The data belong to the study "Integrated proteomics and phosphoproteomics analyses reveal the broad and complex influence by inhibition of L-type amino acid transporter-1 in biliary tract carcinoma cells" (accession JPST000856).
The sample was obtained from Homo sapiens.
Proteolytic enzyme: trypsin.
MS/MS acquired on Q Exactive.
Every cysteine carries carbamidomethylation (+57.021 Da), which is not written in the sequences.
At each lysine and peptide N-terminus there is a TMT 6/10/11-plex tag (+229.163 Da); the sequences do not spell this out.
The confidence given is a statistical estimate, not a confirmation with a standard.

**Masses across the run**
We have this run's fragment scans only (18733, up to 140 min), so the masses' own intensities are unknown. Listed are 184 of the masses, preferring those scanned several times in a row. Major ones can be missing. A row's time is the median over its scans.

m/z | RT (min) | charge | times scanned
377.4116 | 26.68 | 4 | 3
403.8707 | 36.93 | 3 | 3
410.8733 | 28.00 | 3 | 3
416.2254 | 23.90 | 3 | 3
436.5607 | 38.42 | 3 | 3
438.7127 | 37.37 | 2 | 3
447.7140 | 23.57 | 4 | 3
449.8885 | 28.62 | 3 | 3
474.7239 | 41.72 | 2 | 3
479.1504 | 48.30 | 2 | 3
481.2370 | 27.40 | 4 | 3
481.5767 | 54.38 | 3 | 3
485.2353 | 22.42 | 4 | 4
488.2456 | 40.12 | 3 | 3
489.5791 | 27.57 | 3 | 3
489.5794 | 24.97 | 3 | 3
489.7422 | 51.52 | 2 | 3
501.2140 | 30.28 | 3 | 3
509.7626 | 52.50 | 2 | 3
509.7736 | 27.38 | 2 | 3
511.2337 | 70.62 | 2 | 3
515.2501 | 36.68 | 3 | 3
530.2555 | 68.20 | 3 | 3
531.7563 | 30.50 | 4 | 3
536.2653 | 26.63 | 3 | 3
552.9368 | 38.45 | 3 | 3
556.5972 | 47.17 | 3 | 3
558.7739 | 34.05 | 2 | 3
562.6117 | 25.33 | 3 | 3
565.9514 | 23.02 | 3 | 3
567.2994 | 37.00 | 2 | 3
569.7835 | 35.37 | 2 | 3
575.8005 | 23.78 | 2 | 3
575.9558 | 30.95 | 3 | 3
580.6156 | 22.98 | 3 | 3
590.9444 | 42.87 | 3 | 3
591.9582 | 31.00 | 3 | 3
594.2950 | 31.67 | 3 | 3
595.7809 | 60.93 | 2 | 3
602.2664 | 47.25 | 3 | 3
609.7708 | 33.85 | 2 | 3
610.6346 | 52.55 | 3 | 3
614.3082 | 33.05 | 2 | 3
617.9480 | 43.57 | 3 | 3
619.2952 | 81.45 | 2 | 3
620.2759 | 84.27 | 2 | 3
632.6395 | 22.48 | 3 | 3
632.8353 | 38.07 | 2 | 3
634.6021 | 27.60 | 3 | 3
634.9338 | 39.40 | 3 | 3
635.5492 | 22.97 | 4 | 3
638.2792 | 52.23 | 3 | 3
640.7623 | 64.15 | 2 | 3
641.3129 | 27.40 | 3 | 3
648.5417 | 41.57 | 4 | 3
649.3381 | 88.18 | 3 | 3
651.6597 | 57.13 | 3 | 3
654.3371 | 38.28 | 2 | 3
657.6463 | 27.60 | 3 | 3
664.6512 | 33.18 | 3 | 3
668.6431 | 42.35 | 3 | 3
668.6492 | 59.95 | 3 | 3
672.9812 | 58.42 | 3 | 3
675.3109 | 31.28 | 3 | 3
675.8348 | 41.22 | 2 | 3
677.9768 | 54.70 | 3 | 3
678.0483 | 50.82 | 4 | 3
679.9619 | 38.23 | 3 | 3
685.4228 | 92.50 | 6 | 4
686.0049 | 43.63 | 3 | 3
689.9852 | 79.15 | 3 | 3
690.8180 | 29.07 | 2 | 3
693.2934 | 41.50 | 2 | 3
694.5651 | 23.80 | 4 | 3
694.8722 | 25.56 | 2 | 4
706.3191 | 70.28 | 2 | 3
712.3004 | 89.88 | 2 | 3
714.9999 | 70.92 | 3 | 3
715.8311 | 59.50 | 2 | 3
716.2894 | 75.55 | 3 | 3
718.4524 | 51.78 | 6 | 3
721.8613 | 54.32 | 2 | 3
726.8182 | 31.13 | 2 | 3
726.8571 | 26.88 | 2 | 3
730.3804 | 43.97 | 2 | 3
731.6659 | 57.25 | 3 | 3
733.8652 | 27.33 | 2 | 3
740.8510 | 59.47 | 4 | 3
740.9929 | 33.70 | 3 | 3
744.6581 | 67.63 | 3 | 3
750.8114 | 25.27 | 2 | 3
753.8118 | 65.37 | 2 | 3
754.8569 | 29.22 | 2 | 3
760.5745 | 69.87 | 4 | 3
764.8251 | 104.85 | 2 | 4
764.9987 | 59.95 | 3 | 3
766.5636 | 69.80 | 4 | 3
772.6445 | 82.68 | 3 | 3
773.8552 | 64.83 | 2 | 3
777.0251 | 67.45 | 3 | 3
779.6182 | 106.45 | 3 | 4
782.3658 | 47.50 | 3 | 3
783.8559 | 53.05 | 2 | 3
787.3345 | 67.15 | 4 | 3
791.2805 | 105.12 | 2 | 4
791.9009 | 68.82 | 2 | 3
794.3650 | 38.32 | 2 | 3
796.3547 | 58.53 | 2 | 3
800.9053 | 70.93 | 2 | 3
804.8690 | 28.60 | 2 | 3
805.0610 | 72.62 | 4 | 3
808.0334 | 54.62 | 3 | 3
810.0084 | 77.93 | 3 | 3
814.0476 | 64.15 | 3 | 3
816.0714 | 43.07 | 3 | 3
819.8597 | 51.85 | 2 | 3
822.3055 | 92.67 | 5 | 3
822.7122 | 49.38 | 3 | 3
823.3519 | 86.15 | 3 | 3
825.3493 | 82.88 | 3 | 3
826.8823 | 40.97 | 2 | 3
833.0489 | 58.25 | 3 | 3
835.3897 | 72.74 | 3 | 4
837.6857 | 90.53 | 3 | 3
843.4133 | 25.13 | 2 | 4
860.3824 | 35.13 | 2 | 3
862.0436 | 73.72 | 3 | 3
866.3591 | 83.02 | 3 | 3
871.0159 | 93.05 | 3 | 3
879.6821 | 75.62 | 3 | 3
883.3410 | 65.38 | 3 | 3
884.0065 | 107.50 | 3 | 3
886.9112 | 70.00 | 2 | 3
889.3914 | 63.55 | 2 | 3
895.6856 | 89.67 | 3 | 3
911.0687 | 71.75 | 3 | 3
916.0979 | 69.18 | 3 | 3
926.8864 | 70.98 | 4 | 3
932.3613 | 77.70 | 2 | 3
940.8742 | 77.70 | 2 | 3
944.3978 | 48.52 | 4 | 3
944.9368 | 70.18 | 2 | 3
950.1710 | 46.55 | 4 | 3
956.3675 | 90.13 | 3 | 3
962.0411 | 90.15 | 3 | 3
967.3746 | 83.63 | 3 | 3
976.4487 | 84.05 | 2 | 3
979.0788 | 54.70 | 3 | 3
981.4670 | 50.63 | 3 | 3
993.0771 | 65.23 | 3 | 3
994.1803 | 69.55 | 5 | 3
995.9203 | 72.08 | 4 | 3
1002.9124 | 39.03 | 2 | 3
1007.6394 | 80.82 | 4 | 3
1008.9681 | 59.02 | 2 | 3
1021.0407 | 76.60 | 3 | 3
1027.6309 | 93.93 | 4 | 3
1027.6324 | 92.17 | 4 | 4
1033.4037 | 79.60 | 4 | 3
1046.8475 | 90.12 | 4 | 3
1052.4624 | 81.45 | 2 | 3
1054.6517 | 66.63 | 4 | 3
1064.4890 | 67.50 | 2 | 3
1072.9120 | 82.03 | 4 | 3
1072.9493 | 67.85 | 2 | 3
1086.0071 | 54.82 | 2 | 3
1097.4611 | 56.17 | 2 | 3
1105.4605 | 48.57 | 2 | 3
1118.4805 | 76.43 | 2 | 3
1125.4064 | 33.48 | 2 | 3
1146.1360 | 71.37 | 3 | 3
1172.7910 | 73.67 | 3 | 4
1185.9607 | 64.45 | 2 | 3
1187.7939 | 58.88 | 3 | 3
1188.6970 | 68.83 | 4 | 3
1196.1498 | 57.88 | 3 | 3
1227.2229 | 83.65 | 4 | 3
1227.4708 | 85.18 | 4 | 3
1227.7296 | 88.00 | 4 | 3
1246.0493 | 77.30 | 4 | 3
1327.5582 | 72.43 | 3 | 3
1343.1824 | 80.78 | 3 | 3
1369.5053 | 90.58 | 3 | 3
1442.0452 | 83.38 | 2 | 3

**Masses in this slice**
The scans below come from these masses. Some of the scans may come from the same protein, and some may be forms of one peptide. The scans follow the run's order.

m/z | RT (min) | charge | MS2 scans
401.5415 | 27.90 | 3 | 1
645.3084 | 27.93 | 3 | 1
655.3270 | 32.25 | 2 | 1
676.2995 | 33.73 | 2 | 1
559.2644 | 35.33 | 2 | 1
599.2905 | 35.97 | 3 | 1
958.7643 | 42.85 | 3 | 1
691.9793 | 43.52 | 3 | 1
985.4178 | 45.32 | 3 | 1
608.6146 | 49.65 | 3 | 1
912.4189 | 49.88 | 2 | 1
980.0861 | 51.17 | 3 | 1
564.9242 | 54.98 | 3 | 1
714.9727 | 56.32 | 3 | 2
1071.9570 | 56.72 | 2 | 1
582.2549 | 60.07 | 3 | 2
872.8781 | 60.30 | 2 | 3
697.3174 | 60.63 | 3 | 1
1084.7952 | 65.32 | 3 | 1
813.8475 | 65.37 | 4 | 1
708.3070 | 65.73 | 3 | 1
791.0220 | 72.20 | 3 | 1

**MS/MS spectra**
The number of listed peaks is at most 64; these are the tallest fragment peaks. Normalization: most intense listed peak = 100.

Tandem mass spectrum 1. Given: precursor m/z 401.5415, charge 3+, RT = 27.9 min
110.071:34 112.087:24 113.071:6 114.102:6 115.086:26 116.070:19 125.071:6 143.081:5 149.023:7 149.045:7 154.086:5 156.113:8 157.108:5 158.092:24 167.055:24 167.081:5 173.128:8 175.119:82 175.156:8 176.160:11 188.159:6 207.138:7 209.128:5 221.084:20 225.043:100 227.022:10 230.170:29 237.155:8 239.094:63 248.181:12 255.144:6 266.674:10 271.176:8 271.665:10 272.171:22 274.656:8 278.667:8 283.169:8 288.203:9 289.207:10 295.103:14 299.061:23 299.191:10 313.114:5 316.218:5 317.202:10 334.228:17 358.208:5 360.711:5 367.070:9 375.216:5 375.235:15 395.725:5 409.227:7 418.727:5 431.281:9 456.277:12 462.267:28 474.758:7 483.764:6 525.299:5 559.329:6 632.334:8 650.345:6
Interpreted peaks:
- y1 +R, 175.119
- y2 +L, 288.203
- y3 +S, 375.235
- y4 +S, 462.267
- b1 +S, 317.202
- b2++ +R, 237.155
- y1-H2O, 157.108
- y1-NH3, 158.092
- y2-NH3, 271.176
- y3-NH3, 358.208
- y6-H3PO4, 632.334
- b2-NH3, 456.277
- b3-H3PO4++, 271.665
- a1, 289.207
- immonium R-NH3, 112.087
- tag ion, 230.170
First choice: SRS(ph)TSSLR (moderate, 80%) / SRST(ph)SSLR (very low, 15%)
The site of the modification is ambiguous.

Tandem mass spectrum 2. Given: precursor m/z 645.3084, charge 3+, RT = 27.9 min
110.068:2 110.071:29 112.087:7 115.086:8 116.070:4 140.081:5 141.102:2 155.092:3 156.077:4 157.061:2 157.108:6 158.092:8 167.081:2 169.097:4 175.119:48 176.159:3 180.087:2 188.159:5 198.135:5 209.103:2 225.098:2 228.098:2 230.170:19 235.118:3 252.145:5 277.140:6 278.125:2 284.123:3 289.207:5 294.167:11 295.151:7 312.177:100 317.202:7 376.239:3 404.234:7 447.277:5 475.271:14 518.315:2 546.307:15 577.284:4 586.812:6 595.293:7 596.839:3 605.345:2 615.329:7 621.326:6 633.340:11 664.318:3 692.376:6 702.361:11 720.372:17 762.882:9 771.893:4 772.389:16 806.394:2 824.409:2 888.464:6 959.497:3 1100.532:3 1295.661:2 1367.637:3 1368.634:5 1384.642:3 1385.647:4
Interpreted peaks:
- y1 +R, 175.119
- y2 +H, 312.177
- y5 +PAD, 595.293
- b1 +S, 317.202
- b2 +S, 404.234
- b3 +A, 475.271
- b4 +A, 546.307
- b5 +S, 633.340
- b6 +S, 720.372
- b8 +PA, 888.464
- b9 +A, 959.497
- b11++ +GR, 586.812
- y1-H2O, 157.108
- y1-NH3, 158.092
- y2-H2O, 294.167
- y2-NH3, 295.151
- y5-H2O, 577.284
- y6-H3PO4, 664.318
- b5-H2O, 615.329
- b6-H2O, 702.361
- b12-H3PO4++, 621.326
- b15-H3PO4++, 762.882
- a1, 289.207
- a2, 376.239
- a3, 447.277
- a4, 518.315
- a5, 605.345
- a6, 692.376
- internal PA-CO, 141.102
- internal PA, 169.097
- internal PAD, 284.123
- immonium H, 110.071
- immonium R-NH3, 112.087
- tag ion, 230.170
First choice: SSAASSPAAGRS(ph)PADHR (very high, 99%)

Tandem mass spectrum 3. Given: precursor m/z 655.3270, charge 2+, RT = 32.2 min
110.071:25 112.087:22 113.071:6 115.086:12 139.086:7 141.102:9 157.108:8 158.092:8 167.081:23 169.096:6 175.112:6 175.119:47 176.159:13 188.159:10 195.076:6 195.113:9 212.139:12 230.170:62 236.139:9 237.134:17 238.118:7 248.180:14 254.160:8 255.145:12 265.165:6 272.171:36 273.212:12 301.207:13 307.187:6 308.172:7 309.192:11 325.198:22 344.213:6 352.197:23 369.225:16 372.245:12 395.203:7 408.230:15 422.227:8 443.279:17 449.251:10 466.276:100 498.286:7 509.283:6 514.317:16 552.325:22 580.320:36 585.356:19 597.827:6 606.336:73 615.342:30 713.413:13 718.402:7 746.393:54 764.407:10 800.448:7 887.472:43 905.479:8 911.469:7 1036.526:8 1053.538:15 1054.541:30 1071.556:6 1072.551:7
Interpreted peaks:
- y1 +R, 175.119
- y2 +P, 272.171
- b1 +A, 301.207
- b2 +A, 372.245
- b3 +A, 443.279
- b4 +A, 514.317
- b5 +A, 585.356
- b7 +AG, 713.413
- b8 +S, 800.448
- y1-H2O, 157.108
- y1-NH3, 158.092
- y2-H2O, 254.160
- y2-NH3, 255.145
- y11-H3PO4, 911.469
- a1, 273.212
- parent-H3PO4++, 606.336
- immonium R-NH3, 112.087
- tag ion, 230.170
First choice: AAAAAAGSGT(ph)PR (very high, 98%)

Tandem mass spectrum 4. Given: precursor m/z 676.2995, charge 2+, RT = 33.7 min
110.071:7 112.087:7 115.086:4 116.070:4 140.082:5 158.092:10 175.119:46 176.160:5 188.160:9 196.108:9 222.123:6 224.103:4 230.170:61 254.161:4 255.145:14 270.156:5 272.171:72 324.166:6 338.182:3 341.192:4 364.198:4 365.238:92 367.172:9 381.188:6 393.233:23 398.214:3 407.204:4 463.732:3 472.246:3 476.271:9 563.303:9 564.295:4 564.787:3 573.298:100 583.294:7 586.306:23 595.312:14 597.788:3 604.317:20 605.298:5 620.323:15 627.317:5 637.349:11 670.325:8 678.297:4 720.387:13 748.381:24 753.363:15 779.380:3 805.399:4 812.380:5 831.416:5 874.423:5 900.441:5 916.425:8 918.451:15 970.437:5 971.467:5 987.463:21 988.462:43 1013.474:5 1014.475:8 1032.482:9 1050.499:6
Interpreted peaks:
- y1 +R, 175.119
- y2 +P, 272.171
- b1 +Y, 393.233
- b5, 812.380
- y1-NH3, 158.092
- y2-H2O, 254.161
- y2-NH3, 255.145
- y3-H3PO4, 341.192
- b2-CH4SO, 476.271
- b3-CH4SO, 563.303
- b4-CH4SO, 620.323
- b5-CH4SO, 748.381
- a1, 365.238
- parent-H3PO4++, 627.317
- immonium R-NH3, 112.087
- tag ion, 230.170
First choice: YM(ox)SGQTS(ph)PR (very high, 98%)

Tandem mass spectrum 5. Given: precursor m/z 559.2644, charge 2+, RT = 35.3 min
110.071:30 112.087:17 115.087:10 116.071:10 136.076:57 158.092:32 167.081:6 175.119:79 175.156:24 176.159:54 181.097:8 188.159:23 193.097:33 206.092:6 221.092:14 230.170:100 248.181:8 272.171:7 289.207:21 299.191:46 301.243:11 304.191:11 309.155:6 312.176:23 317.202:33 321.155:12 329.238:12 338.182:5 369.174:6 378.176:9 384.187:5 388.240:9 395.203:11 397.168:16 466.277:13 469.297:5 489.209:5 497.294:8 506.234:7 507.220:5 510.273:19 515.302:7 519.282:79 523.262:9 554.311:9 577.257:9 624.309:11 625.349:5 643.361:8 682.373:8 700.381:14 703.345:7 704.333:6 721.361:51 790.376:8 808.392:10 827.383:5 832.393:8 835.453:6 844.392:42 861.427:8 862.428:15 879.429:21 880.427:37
Interpreted peaks:
- y1 +R, 175.119
- y2 +Y, 338.182
- y3 +G, 395.203
- y4 +Q, 523.262
- y5 +T, 624.309
- y6 +P, 721.361
- b1 +S(ph), 397.168
- y1-NH3, 158.092
- y2-NH3, 321.155
- y3-NH3, 378.176
- y4-NH3, 506.234
- y6-H2O, 703.345
- y6-NH3, 704.333
- b3-H3PO4, 497.294
- b3-H2O, 577.257
- b4-H3PO4, 625.349
- b5-H3PO4, 682.373
- a1, 369.174
- parent-H3PO4++, 510.273
- internal PTQG, 384.187
- immonium R-NH3, 112.087
- immonium Y, 136.076
- tag ion, 230.170
First choice: S(ph)PTQGYR (very high, 99%)

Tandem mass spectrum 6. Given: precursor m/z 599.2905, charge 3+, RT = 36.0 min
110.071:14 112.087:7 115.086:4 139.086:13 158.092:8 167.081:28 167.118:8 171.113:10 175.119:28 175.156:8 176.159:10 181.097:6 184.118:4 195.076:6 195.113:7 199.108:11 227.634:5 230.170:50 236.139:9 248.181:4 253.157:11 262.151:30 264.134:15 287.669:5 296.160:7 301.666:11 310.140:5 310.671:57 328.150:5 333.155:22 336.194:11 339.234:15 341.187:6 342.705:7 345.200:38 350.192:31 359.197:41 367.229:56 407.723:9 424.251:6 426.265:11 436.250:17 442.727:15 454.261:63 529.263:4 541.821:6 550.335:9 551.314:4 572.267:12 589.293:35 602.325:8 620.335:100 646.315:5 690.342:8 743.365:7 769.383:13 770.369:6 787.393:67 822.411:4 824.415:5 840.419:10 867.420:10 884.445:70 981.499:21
Interpreted peaks:
- y1 +R, 175.119
- y2 +S, 262.151
- y5 +PTE, 589.293
- y6 +T, 690.342
- y7 +P, 787.393
- y8 +P, 884.445
- y8++, 442.727
- y9 +P, 981.499
- b1 +H, 367.229
- b1++, 184.118
- b2 +S, 454.261
- b2++, 227.634
- b3 +P, 551.314
- y1-NH3, 158.092
- y5-NH3, 572.267
- y7-H2O, 769.383
- y7-NH3, 770.369
- y8-NH3, 867.420
- b2-H2O, 436.250
- b4-H3PO4, 620.335
- b4-H3PO4++, 310.671
- b5-H3PO4++, 359.197
- b6-H3PO4++, 407.723
- a1, 339.234
- a2, 426.265
- internal PP-CO, 167.118
- internal PT-CO, 171.113
- internal PT-H2O, 181.097
- internal PP, 195.113
- internal PT, 199.108
- internal PPT, 296.160
- internal PTE-H2O, 310.140
- internal PTE, 328.150
- immonium H, 110.071
- immonium R-NH3, 112.087
- tag ion, 230.170
First choice: HSPS(ph)PPPPTPTESR (very high, 99%)

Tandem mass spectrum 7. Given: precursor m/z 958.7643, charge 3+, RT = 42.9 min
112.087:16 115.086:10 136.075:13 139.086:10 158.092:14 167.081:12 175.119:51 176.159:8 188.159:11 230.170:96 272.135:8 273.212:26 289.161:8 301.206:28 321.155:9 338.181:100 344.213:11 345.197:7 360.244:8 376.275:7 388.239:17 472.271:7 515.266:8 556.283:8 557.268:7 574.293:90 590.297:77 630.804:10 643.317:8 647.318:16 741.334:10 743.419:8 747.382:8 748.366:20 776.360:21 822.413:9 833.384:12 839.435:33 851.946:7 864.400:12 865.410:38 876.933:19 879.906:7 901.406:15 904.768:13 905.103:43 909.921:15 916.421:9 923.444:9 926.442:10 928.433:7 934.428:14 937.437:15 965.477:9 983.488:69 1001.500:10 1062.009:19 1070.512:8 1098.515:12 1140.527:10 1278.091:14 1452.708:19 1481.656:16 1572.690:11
Interpreted peaks:
- y1 +R, 175.119
- y2 +N, 289.161
- y5 +PST, 574.293
- b1 +A, 301.206
- b2 +S, 388.239
- b4 +SD, 590.297
- b5 +G, 647.318
- b6 +E, 776.360
- b7 +G, 833.384
- b8 +T, 934.428
- y1-NH3, 158.092
- y2-NH3, 272.135
- y5-H2O, 556.283
- y5-NH3, 557.268
- y6-H3PO4, 643.317
- y8-H3PO4, 839.435
- y10-H3PO4, 983.488
- y11-H3PO4, 1098.515
- y15-H3PO4, 1452.708
- b8-H2O, 916.421
- a1, 273.212
- a2, 360.244
- a6, 748.366
- immonium R-NH3, 112.087
- tag ion, 230.170
First choice: ASSDGEGTM(ox)SRPASVDGSPVS(ph)PSTNR (high, 95%)

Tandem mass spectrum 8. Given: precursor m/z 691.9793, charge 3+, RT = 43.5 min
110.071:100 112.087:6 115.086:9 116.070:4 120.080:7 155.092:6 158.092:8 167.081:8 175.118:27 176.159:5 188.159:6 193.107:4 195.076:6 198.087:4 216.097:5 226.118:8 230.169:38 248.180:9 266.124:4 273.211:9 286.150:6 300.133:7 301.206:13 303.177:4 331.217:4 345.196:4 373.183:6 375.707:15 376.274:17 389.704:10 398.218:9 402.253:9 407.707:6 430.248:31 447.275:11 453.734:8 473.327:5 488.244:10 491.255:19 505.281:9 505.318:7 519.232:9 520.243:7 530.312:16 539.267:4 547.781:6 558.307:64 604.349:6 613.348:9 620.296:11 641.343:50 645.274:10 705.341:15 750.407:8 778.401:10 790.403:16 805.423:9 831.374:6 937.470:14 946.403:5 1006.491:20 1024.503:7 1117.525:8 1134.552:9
Interpreted peaks:
- y1 +R, 175.118
- y2 +Q, 303.177
- y4 +TS, 491.255
- y5 +E, 620.296
- y7 +VA, 790.403
- y8 +F, 937.470
- b1 +A, 301.206
- b2 +E, 430.248
- b3 +Q, 558.307
- b4 +M(ox), 705.341
- y1-NH3, 158.092
- y2-NH3, 286.150
- y3-NH3, 373.183
- y9-H3PO4, 1006.491
- y10-H3PO4, 1134.552
- b4-CH4SO, 641.343
- b5-CH4SO, 778.401
- b7-H3PO4++, 520.243
- a1, 273.211
- a2, 402.253
- a3, 530.312
- internal SQ-H2O, 198.087
- internal SQ, 216.097
- internal HQ, 266.124
- immonium H, 110.071
- immonium R-NH3, 112.087
- immonium F, 120.080
- tag ion, 230.169
First choice: AEQM(ox)HQS(ph)FVAETSQR (very high, 99%)

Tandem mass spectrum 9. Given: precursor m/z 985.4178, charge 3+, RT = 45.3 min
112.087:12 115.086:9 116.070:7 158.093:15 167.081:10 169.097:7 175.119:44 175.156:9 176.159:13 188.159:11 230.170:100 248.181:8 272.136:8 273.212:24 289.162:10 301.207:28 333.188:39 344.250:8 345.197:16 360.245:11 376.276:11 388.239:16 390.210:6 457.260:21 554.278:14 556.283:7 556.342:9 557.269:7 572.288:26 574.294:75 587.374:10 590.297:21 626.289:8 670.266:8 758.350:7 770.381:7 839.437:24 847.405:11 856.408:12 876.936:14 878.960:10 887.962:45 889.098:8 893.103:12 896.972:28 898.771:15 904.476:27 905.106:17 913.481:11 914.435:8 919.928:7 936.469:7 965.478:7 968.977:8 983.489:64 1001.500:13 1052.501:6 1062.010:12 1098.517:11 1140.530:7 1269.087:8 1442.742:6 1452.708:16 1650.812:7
Relative to scan 7, this peptide measures about 79.96 Da heavier. Recurring here: that scan's b1, b2, y1, y2 and y5. Moved by the same mass: scan 7's b4 to 670.266.
Interpreted peaks:
- y1 +R, 175.119
- y2 +N, 289.162
- y3 +T, 390.210
- y5 +PS, 574.294
- b1 +A, 301.207
- b2 +S, 388.239
- b4 +S(ph)D, 670.266
- y1-NH3, 158.093
- y2-NH3, 272.136
- y5-H2O, 556.283
- y5-NH3, 557.269
- y8-H3PO4, 839.437
- y10-H3PO4, 983.489
- y11-H3PO4, 1098.517
- y15-H3PO4, 1452.708
- b3-H3PO4, 457.260
- b4-H3PO4, 572.288
- b6-H3PO4, 758.350
- a1, 273.212
- a2, 360.245
- internal PA, 169.097
- immonium R-NH3, 112.087
- tag ion, 230.170
First choice: ASS(ph)DGEGTM(ox)SRPASVDGSPVS(ph)PSTNR (moderate, 65%) / ASSDGEGT(ph)M(ox)SRPASVDGSPVS(ph)PSTNR (very low, 20%) / ASSDGEGTM(ox)S(ph)RPASVDGSPVS(ph)PSTNR (very low, 10%)
The site of the modification is ambiguous.

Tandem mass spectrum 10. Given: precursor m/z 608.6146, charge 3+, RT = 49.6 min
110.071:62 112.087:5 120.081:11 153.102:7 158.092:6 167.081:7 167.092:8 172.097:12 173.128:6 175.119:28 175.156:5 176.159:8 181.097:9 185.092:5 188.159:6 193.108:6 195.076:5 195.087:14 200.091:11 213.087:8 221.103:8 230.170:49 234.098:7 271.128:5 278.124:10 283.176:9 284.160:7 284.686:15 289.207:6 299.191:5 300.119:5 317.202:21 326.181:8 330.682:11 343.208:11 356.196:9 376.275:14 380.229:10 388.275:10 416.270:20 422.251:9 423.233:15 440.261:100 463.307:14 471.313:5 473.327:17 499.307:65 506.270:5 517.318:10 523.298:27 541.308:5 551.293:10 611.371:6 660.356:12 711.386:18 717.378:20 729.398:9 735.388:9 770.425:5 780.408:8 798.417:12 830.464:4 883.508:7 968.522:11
Interpreted peaks:
- y1 +R, 175.119
- y3 +PA, 343.208
- y4 +P, 440.261
- b1 +S, 317.202
- b2 +V, 416.270
- b3 +T, 517.318
- b5 +PD, 729.398
- y1-NH3, 158.092
- y3-NH3, 326.181
- y4-H2O, 422.251
- y4-NH3, 423.233
- y5-H3PO4, 523.298
- y6-H3PO4, 660.356
- y6-H3PO4++, 330.682
- y7-H3PO4, 717.378
- y8-H3PO4, 830.464
- b3-H2O, 499.307
- b5-H2O, 711.386
- b6-H3PO4, 798.417
- b8-H3PO4, 968.522
- a1, 289.207
- a2, 388.275
- internal GH-CO, 167.092
- internal PD-CO, 185.092
- internal GH, 195.087
- internal PD, 213.087
- immonium H, 110.071
- immonium R-NH3, 112.087
- tag ion, 230.170
First choice: SVTPDS(ph)LGHT(ph)PPAR (moderate, 70%) / SVT(ph)PDSLGHT(ph)PPAR (very low, 30%)
The site of the modification is ambiguous.

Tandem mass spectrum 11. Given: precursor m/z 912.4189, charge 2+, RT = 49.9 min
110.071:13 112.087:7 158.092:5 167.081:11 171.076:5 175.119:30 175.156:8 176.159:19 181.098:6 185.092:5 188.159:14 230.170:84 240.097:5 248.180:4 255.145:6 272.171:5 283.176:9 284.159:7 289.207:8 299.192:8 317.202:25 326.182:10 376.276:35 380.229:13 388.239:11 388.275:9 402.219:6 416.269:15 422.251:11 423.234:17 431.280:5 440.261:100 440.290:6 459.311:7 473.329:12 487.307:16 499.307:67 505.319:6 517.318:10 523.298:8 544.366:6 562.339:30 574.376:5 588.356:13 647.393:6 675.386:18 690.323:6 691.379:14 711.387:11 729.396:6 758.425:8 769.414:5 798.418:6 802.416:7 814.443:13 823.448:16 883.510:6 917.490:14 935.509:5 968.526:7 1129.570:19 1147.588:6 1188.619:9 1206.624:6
Interpreted peaks:
- y1 +R, 175.119
- y4 +PPA, 440.261
- b1 +S, 317.202
- b2 +V, 416.269
- y1-NH3, 158.092
- y3-NH3, 326.182
- y4-H2O, 422.251
- y4-NH3, 423.234
- y5-H3PO4, 523.298
- y9-H3PO4, 917.490
- y11-H3PO4, 1129.570
- b3-H3PO4, 499.307
- b5-H3PO4, 711.387
- b6-H3PO4, 798.418
- b8-H3PO4, 968.526
- a1, 289.207
- a2, 388.275
- immonium H, 110.071
- immonium R-NH3, 112.087
- tag ion, 230.170
First choice: SVT(ph)PDSLGHT(ph)PPAR (high, 95%)

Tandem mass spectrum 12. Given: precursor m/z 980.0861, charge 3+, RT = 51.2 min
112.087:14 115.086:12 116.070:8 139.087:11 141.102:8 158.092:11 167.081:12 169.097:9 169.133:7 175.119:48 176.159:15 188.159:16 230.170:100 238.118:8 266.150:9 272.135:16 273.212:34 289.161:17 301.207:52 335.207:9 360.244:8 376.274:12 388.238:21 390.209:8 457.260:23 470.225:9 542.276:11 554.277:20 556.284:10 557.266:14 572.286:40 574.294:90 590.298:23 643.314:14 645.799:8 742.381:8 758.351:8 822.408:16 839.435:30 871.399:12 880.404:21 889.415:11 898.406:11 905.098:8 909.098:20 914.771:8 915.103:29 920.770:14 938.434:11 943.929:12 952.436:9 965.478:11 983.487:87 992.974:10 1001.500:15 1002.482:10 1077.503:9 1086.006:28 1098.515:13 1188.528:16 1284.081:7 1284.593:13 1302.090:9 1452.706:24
Compared with scan 7, this peptide measures about 63.97 Da heavier. Shared peaks include scan 7's b1, b2, y1, y2 and y5.
Interpreted peaks:
- y1 +R, 175.119
- y2 +N, 289.161
- y3 +T, 390.209
- y5 +PS, 574.294
- b1 +A, 301.207
- b2 +S, 388.238
- y1-NH3, 158.092
- y2-NH3, 272.135
- y5-H2O, 556.284
- y5-NH3, 557.266
- y6-H3PO4, 643.314
- y7-H3PO4, 742.381
- y8-H3PO4, 839.435
- y10-H3PO4, 983.487
- y11-H3PO4, 1098.515
- y15-H3PO4, 1452.706
- y20-H3PO4++, 992.974
- y22-H3PO4++, 1086.006
- b3-H3PO4, 457.260
- b4-H3PO4, 572.286
- b6-H3PO4, 758.351
- b11-H3PO4++, 645.799
- b16-H3PO4++, 880.404
- b18-H3PO4++, 952.436
- a1, 273.212
- a2, 360.244
- internal PA-CO, 141.102
- internal PA, 169.097
- internal PASVD, 470.225
- immonium R-NH3, 112.087
- tag ion, 230.170
First choice: ASS(ph)DGEGTMSRPASVDGSPVS(ph)PSTNR (high, 90%) / ASSDGEGT(ph)MSRPASVDGSPVS(ph)PSTNR (very low, 5%)
The site of the modification is ambiguous.

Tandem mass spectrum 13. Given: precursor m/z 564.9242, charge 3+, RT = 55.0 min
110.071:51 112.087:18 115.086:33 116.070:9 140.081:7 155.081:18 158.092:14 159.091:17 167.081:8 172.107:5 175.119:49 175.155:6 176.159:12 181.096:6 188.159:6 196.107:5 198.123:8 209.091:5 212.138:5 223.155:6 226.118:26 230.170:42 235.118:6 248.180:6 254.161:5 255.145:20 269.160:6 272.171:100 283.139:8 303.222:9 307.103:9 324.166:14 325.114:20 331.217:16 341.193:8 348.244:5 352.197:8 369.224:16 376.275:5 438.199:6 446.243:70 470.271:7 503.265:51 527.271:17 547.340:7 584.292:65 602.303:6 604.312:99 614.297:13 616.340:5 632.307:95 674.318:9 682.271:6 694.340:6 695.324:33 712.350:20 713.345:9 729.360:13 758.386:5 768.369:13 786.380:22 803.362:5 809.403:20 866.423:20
Interpreted peaks:
- y1 +R, 175.119
- y2 +P, 272.171
- y5 +GWS(ph), 682.271
- b1 +T, 331.217
- b2 +D, 446.243
- b3 +G, 503.265
- b4 +E, 632.307
- b5 +P, 729.360
- b6 +G, 786.380
- y1-NH3, 158.092
- y2-H2O, 254.161
- y2-NH3, 255.145
- y3-H3PO4, 341.193
- y4-H3PO4, 527.271
- y5-H3PO4, 584.292
- y6-H3PO4, 712.350
- y7-H3PO4, 809.403
- y8-H3PO4, 866.423
- b4-H2O, 614.297
- b6-H2O, 768.369
- a1, 303.222
- a4, 604.312
- a6, 758.386
- internal PG, 155.081
- internal PQ-CO, 198.123
- internal PQ, 226.118
- internal GPQ, 283.139
- immonium R-NH3, 112.087
- immonium W, 159.091
- tag ion, 230.170
First choice: TDGEPGPQGWS(ph)PR (very high, 99%)

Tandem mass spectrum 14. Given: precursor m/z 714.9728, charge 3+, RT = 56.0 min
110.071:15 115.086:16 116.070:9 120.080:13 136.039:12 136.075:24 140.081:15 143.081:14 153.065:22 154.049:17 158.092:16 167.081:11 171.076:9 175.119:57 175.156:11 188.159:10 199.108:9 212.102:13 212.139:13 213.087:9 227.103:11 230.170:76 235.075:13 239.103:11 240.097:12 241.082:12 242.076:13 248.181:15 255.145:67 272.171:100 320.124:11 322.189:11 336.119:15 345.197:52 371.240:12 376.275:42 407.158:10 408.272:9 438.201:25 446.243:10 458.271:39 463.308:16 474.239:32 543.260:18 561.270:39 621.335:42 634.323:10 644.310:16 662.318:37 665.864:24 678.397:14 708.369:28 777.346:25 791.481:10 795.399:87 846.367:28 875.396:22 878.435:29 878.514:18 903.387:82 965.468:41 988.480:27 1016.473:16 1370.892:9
Interpreted peaks:
- y1 +R, 175.119
- y2 +P, 272.171
- y3 +V, 371.240
- y4 +S, 458.271
- y5 +Y, 621.335
- y6 +S, 708.369
- y7 +S, 795.399
- b1 +D, 345.197
- b2 +E, 474.239
- b3 +S, 561.270
- b4 +T, 662.318
- b5 +D, 777.346
- y1-NH3, 158.092
- y2-NH3, 255.145
- y8-CH4SO, 878.435
- y9-CH4SO, 965.468
- b3-H2O, 543.260
- b4-H2O, 644.310
- b6-H3PO4, 846.367
- b7-H3PO4, 903.387
- b8-H3PO4, 1016.473
- a2, 446.243
- a4, 634.323
- internal SM(ox), 235.075
- immonium Y, 136.075
- tag ion, 230.170
First choice: DESTDS(ph)GLSM(ox)SSYSVPR (high, 95%)

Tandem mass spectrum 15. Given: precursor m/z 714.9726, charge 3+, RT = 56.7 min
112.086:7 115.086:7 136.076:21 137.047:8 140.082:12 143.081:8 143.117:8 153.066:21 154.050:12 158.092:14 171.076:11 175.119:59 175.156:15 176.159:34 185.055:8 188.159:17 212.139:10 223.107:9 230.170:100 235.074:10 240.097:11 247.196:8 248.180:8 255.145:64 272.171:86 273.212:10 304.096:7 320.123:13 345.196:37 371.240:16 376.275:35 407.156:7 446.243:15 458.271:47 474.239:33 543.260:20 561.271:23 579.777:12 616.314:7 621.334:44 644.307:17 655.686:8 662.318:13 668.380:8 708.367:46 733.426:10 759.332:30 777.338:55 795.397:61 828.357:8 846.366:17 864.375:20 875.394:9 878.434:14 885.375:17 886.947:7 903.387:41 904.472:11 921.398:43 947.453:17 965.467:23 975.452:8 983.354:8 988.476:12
Same precursor as scan 14. A modification may sit on another residue here, which would move the fragments between the two sites. Recurring here: scan 14's b5, y1, y2, y3, y4, y5, y6 and y7.
Interpreted peaks:
- y1 +R, 175.119
- y2 +P, 272.171
- y3 +V, 371.240
- y4 +S, 458.271
- y5 +Y, 621.334
- y6 +S, 708.367
- y7 +S, 795.397
- b1 +D, 345.196
- b2 +E, 474.239
- b3 +S, 561.271
- b4 +T, 662.318
- b5 +D, 777.338
- b6 +S, 864.375
- b7 +G, 921.398
- y1-NH3, 158.092
- y2-NH3, 255.145
- y8-CH4SO, 878.434
- b3-H2O, 543.260
- b4-H2O, 644.307
- b5-H2O, 759.332
- b6-H2O, 846.366
- b7-H2O, 903.387
- a2, 446.243
- internal M(ox)S, 235.074
- immonium R-NH3, 112.086
- immonium Y, 136.076
- tag ion, 230.170
First choice: DESTDSGLS(ph)M(ox)SSYSVPR (very high, 98%)

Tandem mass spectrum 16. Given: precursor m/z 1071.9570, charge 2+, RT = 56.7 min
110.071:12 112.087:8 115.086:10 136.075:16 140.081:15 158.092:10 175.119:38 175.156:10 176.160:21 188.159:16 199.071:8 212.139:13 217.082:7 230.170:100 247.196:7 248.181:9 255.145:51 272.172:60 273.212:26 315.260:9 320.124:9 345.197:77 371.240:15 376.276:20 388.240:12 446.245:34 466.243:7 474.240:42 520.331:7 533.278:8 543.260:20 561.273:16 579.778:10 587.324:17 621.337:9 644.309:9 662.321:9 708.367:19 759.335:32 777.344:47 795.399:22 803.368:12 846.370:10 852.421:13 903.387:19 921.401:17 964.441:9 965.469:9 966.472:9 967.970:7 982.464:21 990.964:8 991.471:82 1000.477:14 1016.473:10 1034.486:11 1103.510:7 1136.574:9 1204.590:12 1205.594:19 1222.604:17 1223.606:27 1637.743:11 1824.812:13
The same neutral mass as scan 14, in a different charge state. A modification may sit on another residue here, which would move the fragments between the two sites. Shared peaks include that scan's b4, b5, y1, y2, y3, y5, y6 and y7.
Interpreted peaks:
- y1 +R, 175.119
- y2 +P, 272.172
- y3 +V, 371.240
- y5 +YS, 621.337
- y6 +S, 708.367
- y7 +S, 795.399
- b1 +D, 345.197
- b2 +E, 474.240
- b3 +S, 561.273
- b4 +T, 662.321
- b5 +D, 777.344
- b7 +SG, 921.401
- b8 +L, 1034.486
- y1-NH3, 158.092
- y2-NH3, 255.145
- b3-H2O, 543.260
- b4-H2O, 644.309
- b5-H2O, 759.335
- b6-H2O, 846.370
- b7-H2O, 903.387
- b8-H2O, 1016.473
- b9-H3PO4, 1103.510
- a2, 446.245
- a3, 533.278
- internal ES-H2O, 199.071
- internal ES, 217.082
- immonium R-NH3, 112.087
- immonium Y, 136.075
- tag ion, 230.170
First choice: DESTDSGLS(ph)M(ox)SSYSVPR (high, 95%)

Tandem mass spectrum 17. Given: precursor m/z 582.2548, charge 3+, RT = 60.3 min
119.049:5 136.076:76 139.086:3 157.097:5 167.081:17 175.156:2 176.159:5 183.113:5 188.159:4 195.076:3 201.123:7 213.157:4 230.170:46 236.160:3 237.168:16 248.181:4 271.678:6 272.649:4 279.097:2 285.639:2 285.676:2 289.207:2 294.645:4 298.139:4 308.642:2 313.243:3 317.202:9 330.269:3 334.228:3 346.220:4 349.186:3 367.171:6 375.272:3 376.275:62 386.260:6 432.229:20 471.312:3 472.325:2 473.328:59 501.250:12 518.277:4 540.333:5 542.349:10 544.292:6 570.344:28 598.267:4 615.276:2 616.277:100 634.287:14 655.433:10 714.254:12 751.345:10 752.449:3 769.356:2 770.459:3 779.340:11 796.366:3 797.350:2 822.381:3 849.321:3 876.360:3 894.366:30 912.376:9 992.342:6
Interpreted peaks:
- y1 +K, 376.275
- y2 +P, 473.328
- y2++, 237.168
- b1 +S, 317.202
- b2 +D, 432.229
- b4 +S(ph)D, 714.254
- b6 +YD, 992.342
- y3-H3PO4, 542.349
- y3-H3PO4++, 271.678
- y4-H3PO4, 655.433
- y5-H3PO4, 770.459
- b3-H3PO4, 501.250
- b4-H3PO4, 616.277
- b5-H3PO4, 779.340
- b6-H3PO4, 894.366
- a1, 289.207
- internal DY, 279.097
- immonium Y, 136.076
- tag ion, 230.170
First choice: SDS(ph)DYDLS(ph)PK (very high, 99%)

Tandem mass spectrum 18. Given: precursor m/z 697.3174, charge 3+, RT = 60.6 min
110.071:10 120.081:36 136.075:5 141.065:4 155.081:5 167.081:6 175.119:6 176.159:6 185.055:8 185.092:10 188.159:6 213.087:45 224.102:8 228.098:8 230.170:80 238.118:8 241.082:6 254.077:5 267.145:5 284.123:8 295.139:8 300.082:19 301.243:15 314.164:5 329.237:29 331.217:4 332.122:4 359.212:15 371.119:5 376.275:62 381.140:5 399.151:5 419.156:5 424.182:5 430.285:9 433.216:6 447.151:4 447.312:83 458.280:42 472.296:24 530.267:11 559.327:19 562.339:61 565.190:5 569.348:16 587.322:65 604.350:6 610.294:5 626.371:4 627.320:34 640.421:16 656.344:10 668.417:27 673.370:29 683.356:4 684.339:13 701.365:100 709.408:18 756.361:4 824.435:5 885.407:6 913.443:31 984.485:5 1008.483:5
Interpreted peaks:
- y1 +K, 376.275
- y2 +A, 447.312
- y3 +D, 562.339
- y4 +F, 709.408
- y5 +D, 824.435
- b1 +V, 329.237
- b2 +E, 458.280
- b3 +E, 587.322
- b4 +N, 701.365
- b6 +PD, 913.443
- b7 +A, 984.485
- y7-H3PO4, 1008.483
- b4-H2O, 683.356
- b4-NH3, 684.339
- a1, 301.243
- a2, 430.285
- a3, 559.327
- a4, 673.370
- internal PD-CO, 185.092
- internal PD, 213.087
- internal PDA, 284.123
- internal PDAD, 399.151
- immonium F, 120.081
- tag ion, 230.170
First choice: VEENPDADS(ph)DFDAK (very high, 99%)

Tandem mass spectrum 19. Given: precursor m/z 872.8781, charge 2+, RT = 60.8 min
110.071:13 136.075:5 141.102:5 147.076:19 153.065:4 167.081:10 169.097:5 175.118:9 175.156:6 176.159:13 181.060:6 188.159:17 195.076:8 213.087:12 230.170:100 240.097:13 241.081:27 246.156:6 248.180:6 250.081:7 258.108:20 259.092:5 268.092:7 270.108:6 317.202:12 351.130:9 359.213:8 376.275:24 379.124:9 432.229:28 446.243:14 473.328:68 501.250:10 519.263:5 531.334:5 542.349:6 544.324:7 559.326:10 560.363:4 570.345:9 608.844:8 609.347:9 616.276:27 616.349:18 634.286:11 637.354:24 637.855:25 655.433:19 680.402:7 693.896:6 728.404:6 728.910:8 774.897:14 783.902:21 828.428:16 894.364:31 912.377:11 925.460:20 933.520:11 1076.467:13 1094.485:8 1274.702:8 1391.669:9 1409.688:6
The same neutral mass as scan 17, at another charge and at about the same time. The peaks in common include that scan's b1, b2, y1 and y2.
Interpreted peaks:
- y1 +K, 376.275
- y2 +P, 473.328
- b1 +S, 317.202
- b2 +D, 432.229
- y3-H3PO4, 542.349
- y4-H3PO4, 655.433
- y6-H3PO4, 933.520
- b3-H3PO4, 501.250
- b4-H3PO4, 616.276
- b6-H3PO4, 894.364
- immonium Y, 136.075
- tag ion, 230.170
First choice: SDS(ph)DYDLS(ph)PK (high, 95%) / SDSDY(ph)DLS(ph)PK (very low, 5%)
The site of the modification is ambiguous.

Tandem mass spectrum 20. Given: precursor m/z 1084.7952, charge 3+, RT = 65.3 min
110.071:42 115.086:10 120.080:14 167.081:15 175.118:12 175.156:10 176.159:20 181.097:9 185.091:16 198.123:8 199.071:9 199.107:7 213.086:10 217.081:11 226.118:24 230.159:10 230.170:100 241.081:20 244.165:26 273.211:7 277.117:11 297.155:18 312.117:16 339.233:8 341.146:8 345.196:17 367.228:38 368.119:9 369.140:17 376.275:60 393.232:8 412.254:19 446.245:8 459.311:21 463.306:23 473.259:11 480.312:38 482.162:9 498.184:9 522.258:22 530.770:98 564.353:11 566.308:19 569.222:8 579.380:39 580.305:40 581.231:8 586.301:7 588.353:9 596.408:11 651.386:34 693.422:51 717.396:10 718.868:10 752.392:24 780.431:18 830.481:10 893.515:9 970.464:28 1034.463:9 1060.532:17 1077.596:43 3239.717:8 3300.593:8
Interpreted peaks:
- y1 +K, 376.275
- b1 +H, 367.228
- b2 +I, 480.312
- b3 +V, 579.380
- b4 +N, 693.422
- b5 +H, 830.481
- b6++ +D, 473.259
- b7 +D, 1060.532
- b7++, 530.770
- b8++ +V, 580.305
- y2-CH4SO, 459.311
- y3-CH4SO, 588.353
- y4-CH4SO, 717.396
- b7-NH3++, 522.258
- a1, 339.233
- internal HDD, 368.119
- internal NHDD, 482.162
- immonium H, 110.071
- immonium F, 120.080
- tag ion, 230.170
First choice: HIVNHDDVFEESEELS(ph)S(ph)DEEM(ox)K (low, 45%) / HIVNHDDVFEES(ph)EELS(ph)SDEEM(ox)K (very low, 25%) / HIVNHDDVFEES(ph)EELSS(ph)DEEM(ox)K (very low, 20%)
The site of the modification is ambiguous.

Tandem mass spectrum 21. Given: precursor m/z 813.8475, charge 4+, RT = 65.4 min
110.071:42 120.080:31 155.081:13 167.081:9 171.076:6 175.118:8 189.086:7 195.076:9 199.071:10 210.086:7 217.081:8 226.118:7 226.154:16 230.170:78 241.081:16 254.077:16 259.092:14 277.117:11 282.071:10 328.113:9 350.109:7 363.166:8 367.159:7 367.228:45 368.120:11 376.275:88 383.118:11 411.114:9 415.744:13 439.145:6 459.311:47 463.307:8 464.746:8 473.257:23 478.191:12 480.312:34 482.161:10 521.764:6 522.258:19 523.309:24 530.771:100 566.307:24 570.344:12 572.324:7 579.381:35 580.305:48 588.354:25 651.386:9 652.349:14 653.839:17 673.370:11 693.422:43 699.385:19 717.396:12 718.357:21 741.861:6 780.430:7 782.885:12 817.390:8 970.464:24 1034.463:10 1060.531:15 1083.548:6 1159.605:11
Interpreted peaks:
- y1 +K, 376.275
- y2 +M(ox), 523.309
- y3 +E, 652.349
- b1 +H, 367.228
- b2 +I, 480.312
- b3 +V, 579.381
- b4 +N, 693.422
- b5++ +H, 415.744
- b6++ +D, 473.257
- b7 +D, 1060.531
- b7++, 530.771
- b8 +V, 1159.605
- b8++, 580.305
- b9++ +F, 653.839
- b10++ +E, 718.357
- b11++ +E, 782.885
- b11+++, 522.258
- y2-CH4SO, 459.311
- y3-CH4SO, 588.354
- y4-CH4SO, 717.396
- b6-NH3++, 464.746
- b7-H2O++, 521.764
- b12-H3PO4++, 817.390
- internal EE-H2O, 241.081
- internal EE, 259.092
- internal FE, 277.117
- internal HDD, 368.120
- internal NHDD, 482.161
- immonium H, 110.071
- immonium F, 120.080
- tag ion, 230.170
First choice: HIVNHDDVFEES(ph)EELS(ph)SDEEM(ox)K (low, 50%) / HIVNHDDVFEES(ph)EELSS(ph)DEEM(ox)K (very low, 35%) / HIVNHDDVFEESEELS(ph)S(ph)DEEM(ox)K (very low, 15%)
The site of the modification is ambiguous.

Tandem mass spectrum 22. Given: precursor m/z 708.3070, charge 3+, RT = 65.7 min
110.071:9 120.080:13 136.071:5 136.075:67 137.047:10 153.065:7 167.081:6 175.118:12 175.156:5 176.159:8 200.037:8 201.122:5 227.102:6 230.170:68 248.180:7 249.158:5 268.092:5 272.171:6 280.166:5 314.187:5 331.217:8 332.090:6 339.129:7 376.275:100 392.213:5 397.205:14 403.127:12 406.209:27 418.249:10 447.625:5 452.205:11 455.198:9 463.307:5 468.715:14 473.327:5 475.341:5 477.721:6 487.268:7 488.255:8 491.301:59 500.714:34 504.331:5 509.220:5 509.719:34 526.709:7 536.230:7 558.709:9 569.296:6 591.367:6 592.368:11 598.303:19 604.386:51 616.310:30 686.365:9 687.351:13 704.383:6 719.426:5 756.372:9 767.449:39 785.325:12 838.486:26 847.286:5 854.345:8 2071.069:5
Interpreted peaks:
- y1 +K, 376.275
- y2 +D, 491.301
- y3 +L, 604.386
- y4 +Y, 767.449
- y5 +A, 838.486
- b1 +T, 331.217
- b2 +S, 418.249
- b5 +S(ph)EA, 785.325
- b3-H3PO4, 487.268
- b4-H3PO4, 616.310
- b5-H3PO4, 687.351
- b6-H3PO4, 854.345
- immonium Y, 136.075
- tag ion, 230.170
First choice: TSS(ph)EAS(ph)M(ox)DAAYLDK (very high, 98%)

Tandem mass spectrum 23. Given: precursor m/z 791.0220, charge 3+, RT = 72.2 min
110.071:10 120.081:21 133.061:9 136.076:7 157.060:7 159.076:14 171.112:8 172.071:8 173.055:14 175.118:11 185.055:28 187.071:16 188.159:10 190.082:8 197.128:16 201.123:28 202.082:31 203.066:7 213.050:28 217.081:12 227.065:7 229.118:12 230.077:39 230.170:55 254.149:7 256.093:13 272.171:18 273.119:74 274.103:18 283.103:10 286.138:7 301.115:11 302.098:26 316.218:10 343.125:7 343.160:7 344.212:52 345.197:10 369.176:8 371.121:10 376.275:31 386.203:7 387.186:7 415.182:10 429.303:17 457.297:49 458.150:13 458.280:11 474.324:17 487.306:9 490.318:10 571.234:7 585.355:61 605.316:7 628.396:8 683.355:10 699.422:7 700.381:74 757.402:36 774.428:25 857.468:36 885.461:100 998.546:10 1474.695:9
Interpreted peaks:
- y1 +N, 133.061
- b1 +N, 344.212
- b2 +L, 457.297
- b3 +Q, 585.355
- b4 +D, 700.381
- b5 +G, 757.402
- b6 +Q, 885.461
- b7 +I, 998.546
- y2-H2O, 202.082
- y2-NH3, 203.066
- y3-H2O, 273.119
- y3-NH3, 274.103
- y4-H2O, 386.203
- y4-NH3, 387.186
- b4-NH3, 683.355
- a1, 316.218
- a2, 429.303
- a6, 857.468
- internal TG, 159.076
- internal LG, 171.112
- internal DG, 173.055
- internal GE, 187.071
- internal DL-CO, 201.123
- internal DT, 217.081
- internal DL, 229.118
- internal GDL, 286.138
- internal QDG, 301.115
- internal GED, 302.098
- internal GDLG, 343.160
- internal DLGE, 415.182
- tag ion, 230.170
First choice: NLQDGQIS(ph)DTGDLGEDIASN (low, 60%) / NLQDGQISDT(ph)GDLGEDIASN (very low, 25%) / NLQDGQISDTGDLGEDIAS(ph)N (very low, 5%)
The site of the modification is ambiguous.

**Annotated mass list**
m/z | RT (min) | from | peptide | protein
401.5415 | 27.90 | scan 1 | SRS(ph)TSSLR (site uncertain) | PDE4D
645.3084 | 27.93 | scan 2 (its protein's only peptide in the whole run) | SSAASSPAAGRS(ph)PADHR | SOX4 (rests on one peptide)
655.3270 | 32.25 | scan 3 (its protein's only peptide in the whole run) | AAAAAAGSGT(ph)PR | POLE4 (rests on one peptide)
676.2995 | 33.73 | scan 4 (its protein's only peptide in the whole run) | YM(ox)SGQTS(ph)PR | RABGEF1 (rests on one peptide)
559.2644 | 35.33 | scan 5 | S(ph)PTQGYR | MAST2
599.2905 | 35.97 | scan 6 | HSPS(ph)PPPPTPTESR | SMARCC1
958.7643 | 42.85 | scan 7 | ASSDGEGTM(ox)SRPASVDGSPVS(ph)PSTNR | IRS1
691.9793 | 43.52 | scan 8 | AEQM(ox)HQS(ph)FVAETSQR | CENPF
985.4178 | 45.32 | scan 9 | ASS(ph)DGEGTM(ox)SRPASVDGSPVS(ph)PSTNR (site uncertain) | IRS1
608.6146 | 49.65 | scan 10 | SVTPDS(ph)LGHT(ph)PPAR (site uncertain) | IRS1
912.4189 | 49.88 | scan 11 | SVT(ph)PDSLGHT(ph)PPAR | IRS1
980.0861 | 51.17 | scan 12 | ASS(ph)DGEGTMSRPASVDGSPVS(ph)PSTNR (site uncertain) | IRS1
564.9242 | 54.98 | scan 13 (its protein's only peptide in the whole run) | TDGEPGPQGWS(ph)PR | DCTPP1 (rests on one peptide)
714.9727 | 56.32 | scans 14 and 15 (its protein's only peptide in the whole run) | DESTDSGLS(ph)M(ox)SSYSVPR | YAP1 (rests on one peptide)
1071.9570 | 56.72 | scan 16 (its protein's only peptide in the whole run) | DESTDSGLS(ph)M(ox)SSYSVPR | YAP1 (rests on one peptide)
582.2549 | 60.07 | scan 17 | SDS(ph)DYDLS(ph)PK | PDE4D (or a close relative)
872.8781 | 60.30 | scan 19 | SDS(ph)DYDLS(ph)PK (site uncertain) | PDE4D (or a close relative)
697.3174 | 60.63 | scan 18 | VEENPDADS(ph)DFDAK | NSRP1
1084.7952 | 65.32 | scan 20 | HIVNHDDVFEESEELS(ph)S(ph)DEEM(ox)K (site uncertain) | ERBIN
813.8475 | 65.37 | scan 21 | HIVNHDDVFEES(ph)EELS(ph)SDEEM(ox)K (site uncertain) | ERBIN
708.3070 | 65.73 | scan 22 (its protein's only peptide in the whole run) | TSS(ph)EAS(ph)M(ox)DAAYLDK | OBI1 (rests on one peptide)
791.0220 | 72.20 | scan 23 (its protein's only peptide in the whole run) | NLQDGQIS(ph)DTGDLGEDIASN (site uncertain) | KIF21A (rests on one peptide)

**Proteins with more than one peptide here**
- Scans 1, 17 and 19: 2 peptides of Isoform 9 of 3',5'-cyclic-AMP phosphodiesterase 4D (PDE4D, Q08499-10). These scans cover residues 9-16 and 65-74 of its 679 residues. 1 of the peptides could also come from a close relative.
- Scans 7, 9, 10, 11 and 12: 2 peptides of Insulin receptor substrate 1 (IRS1, P35568). These scans cover residues 328-353 and 444-457 of its 1242 residues.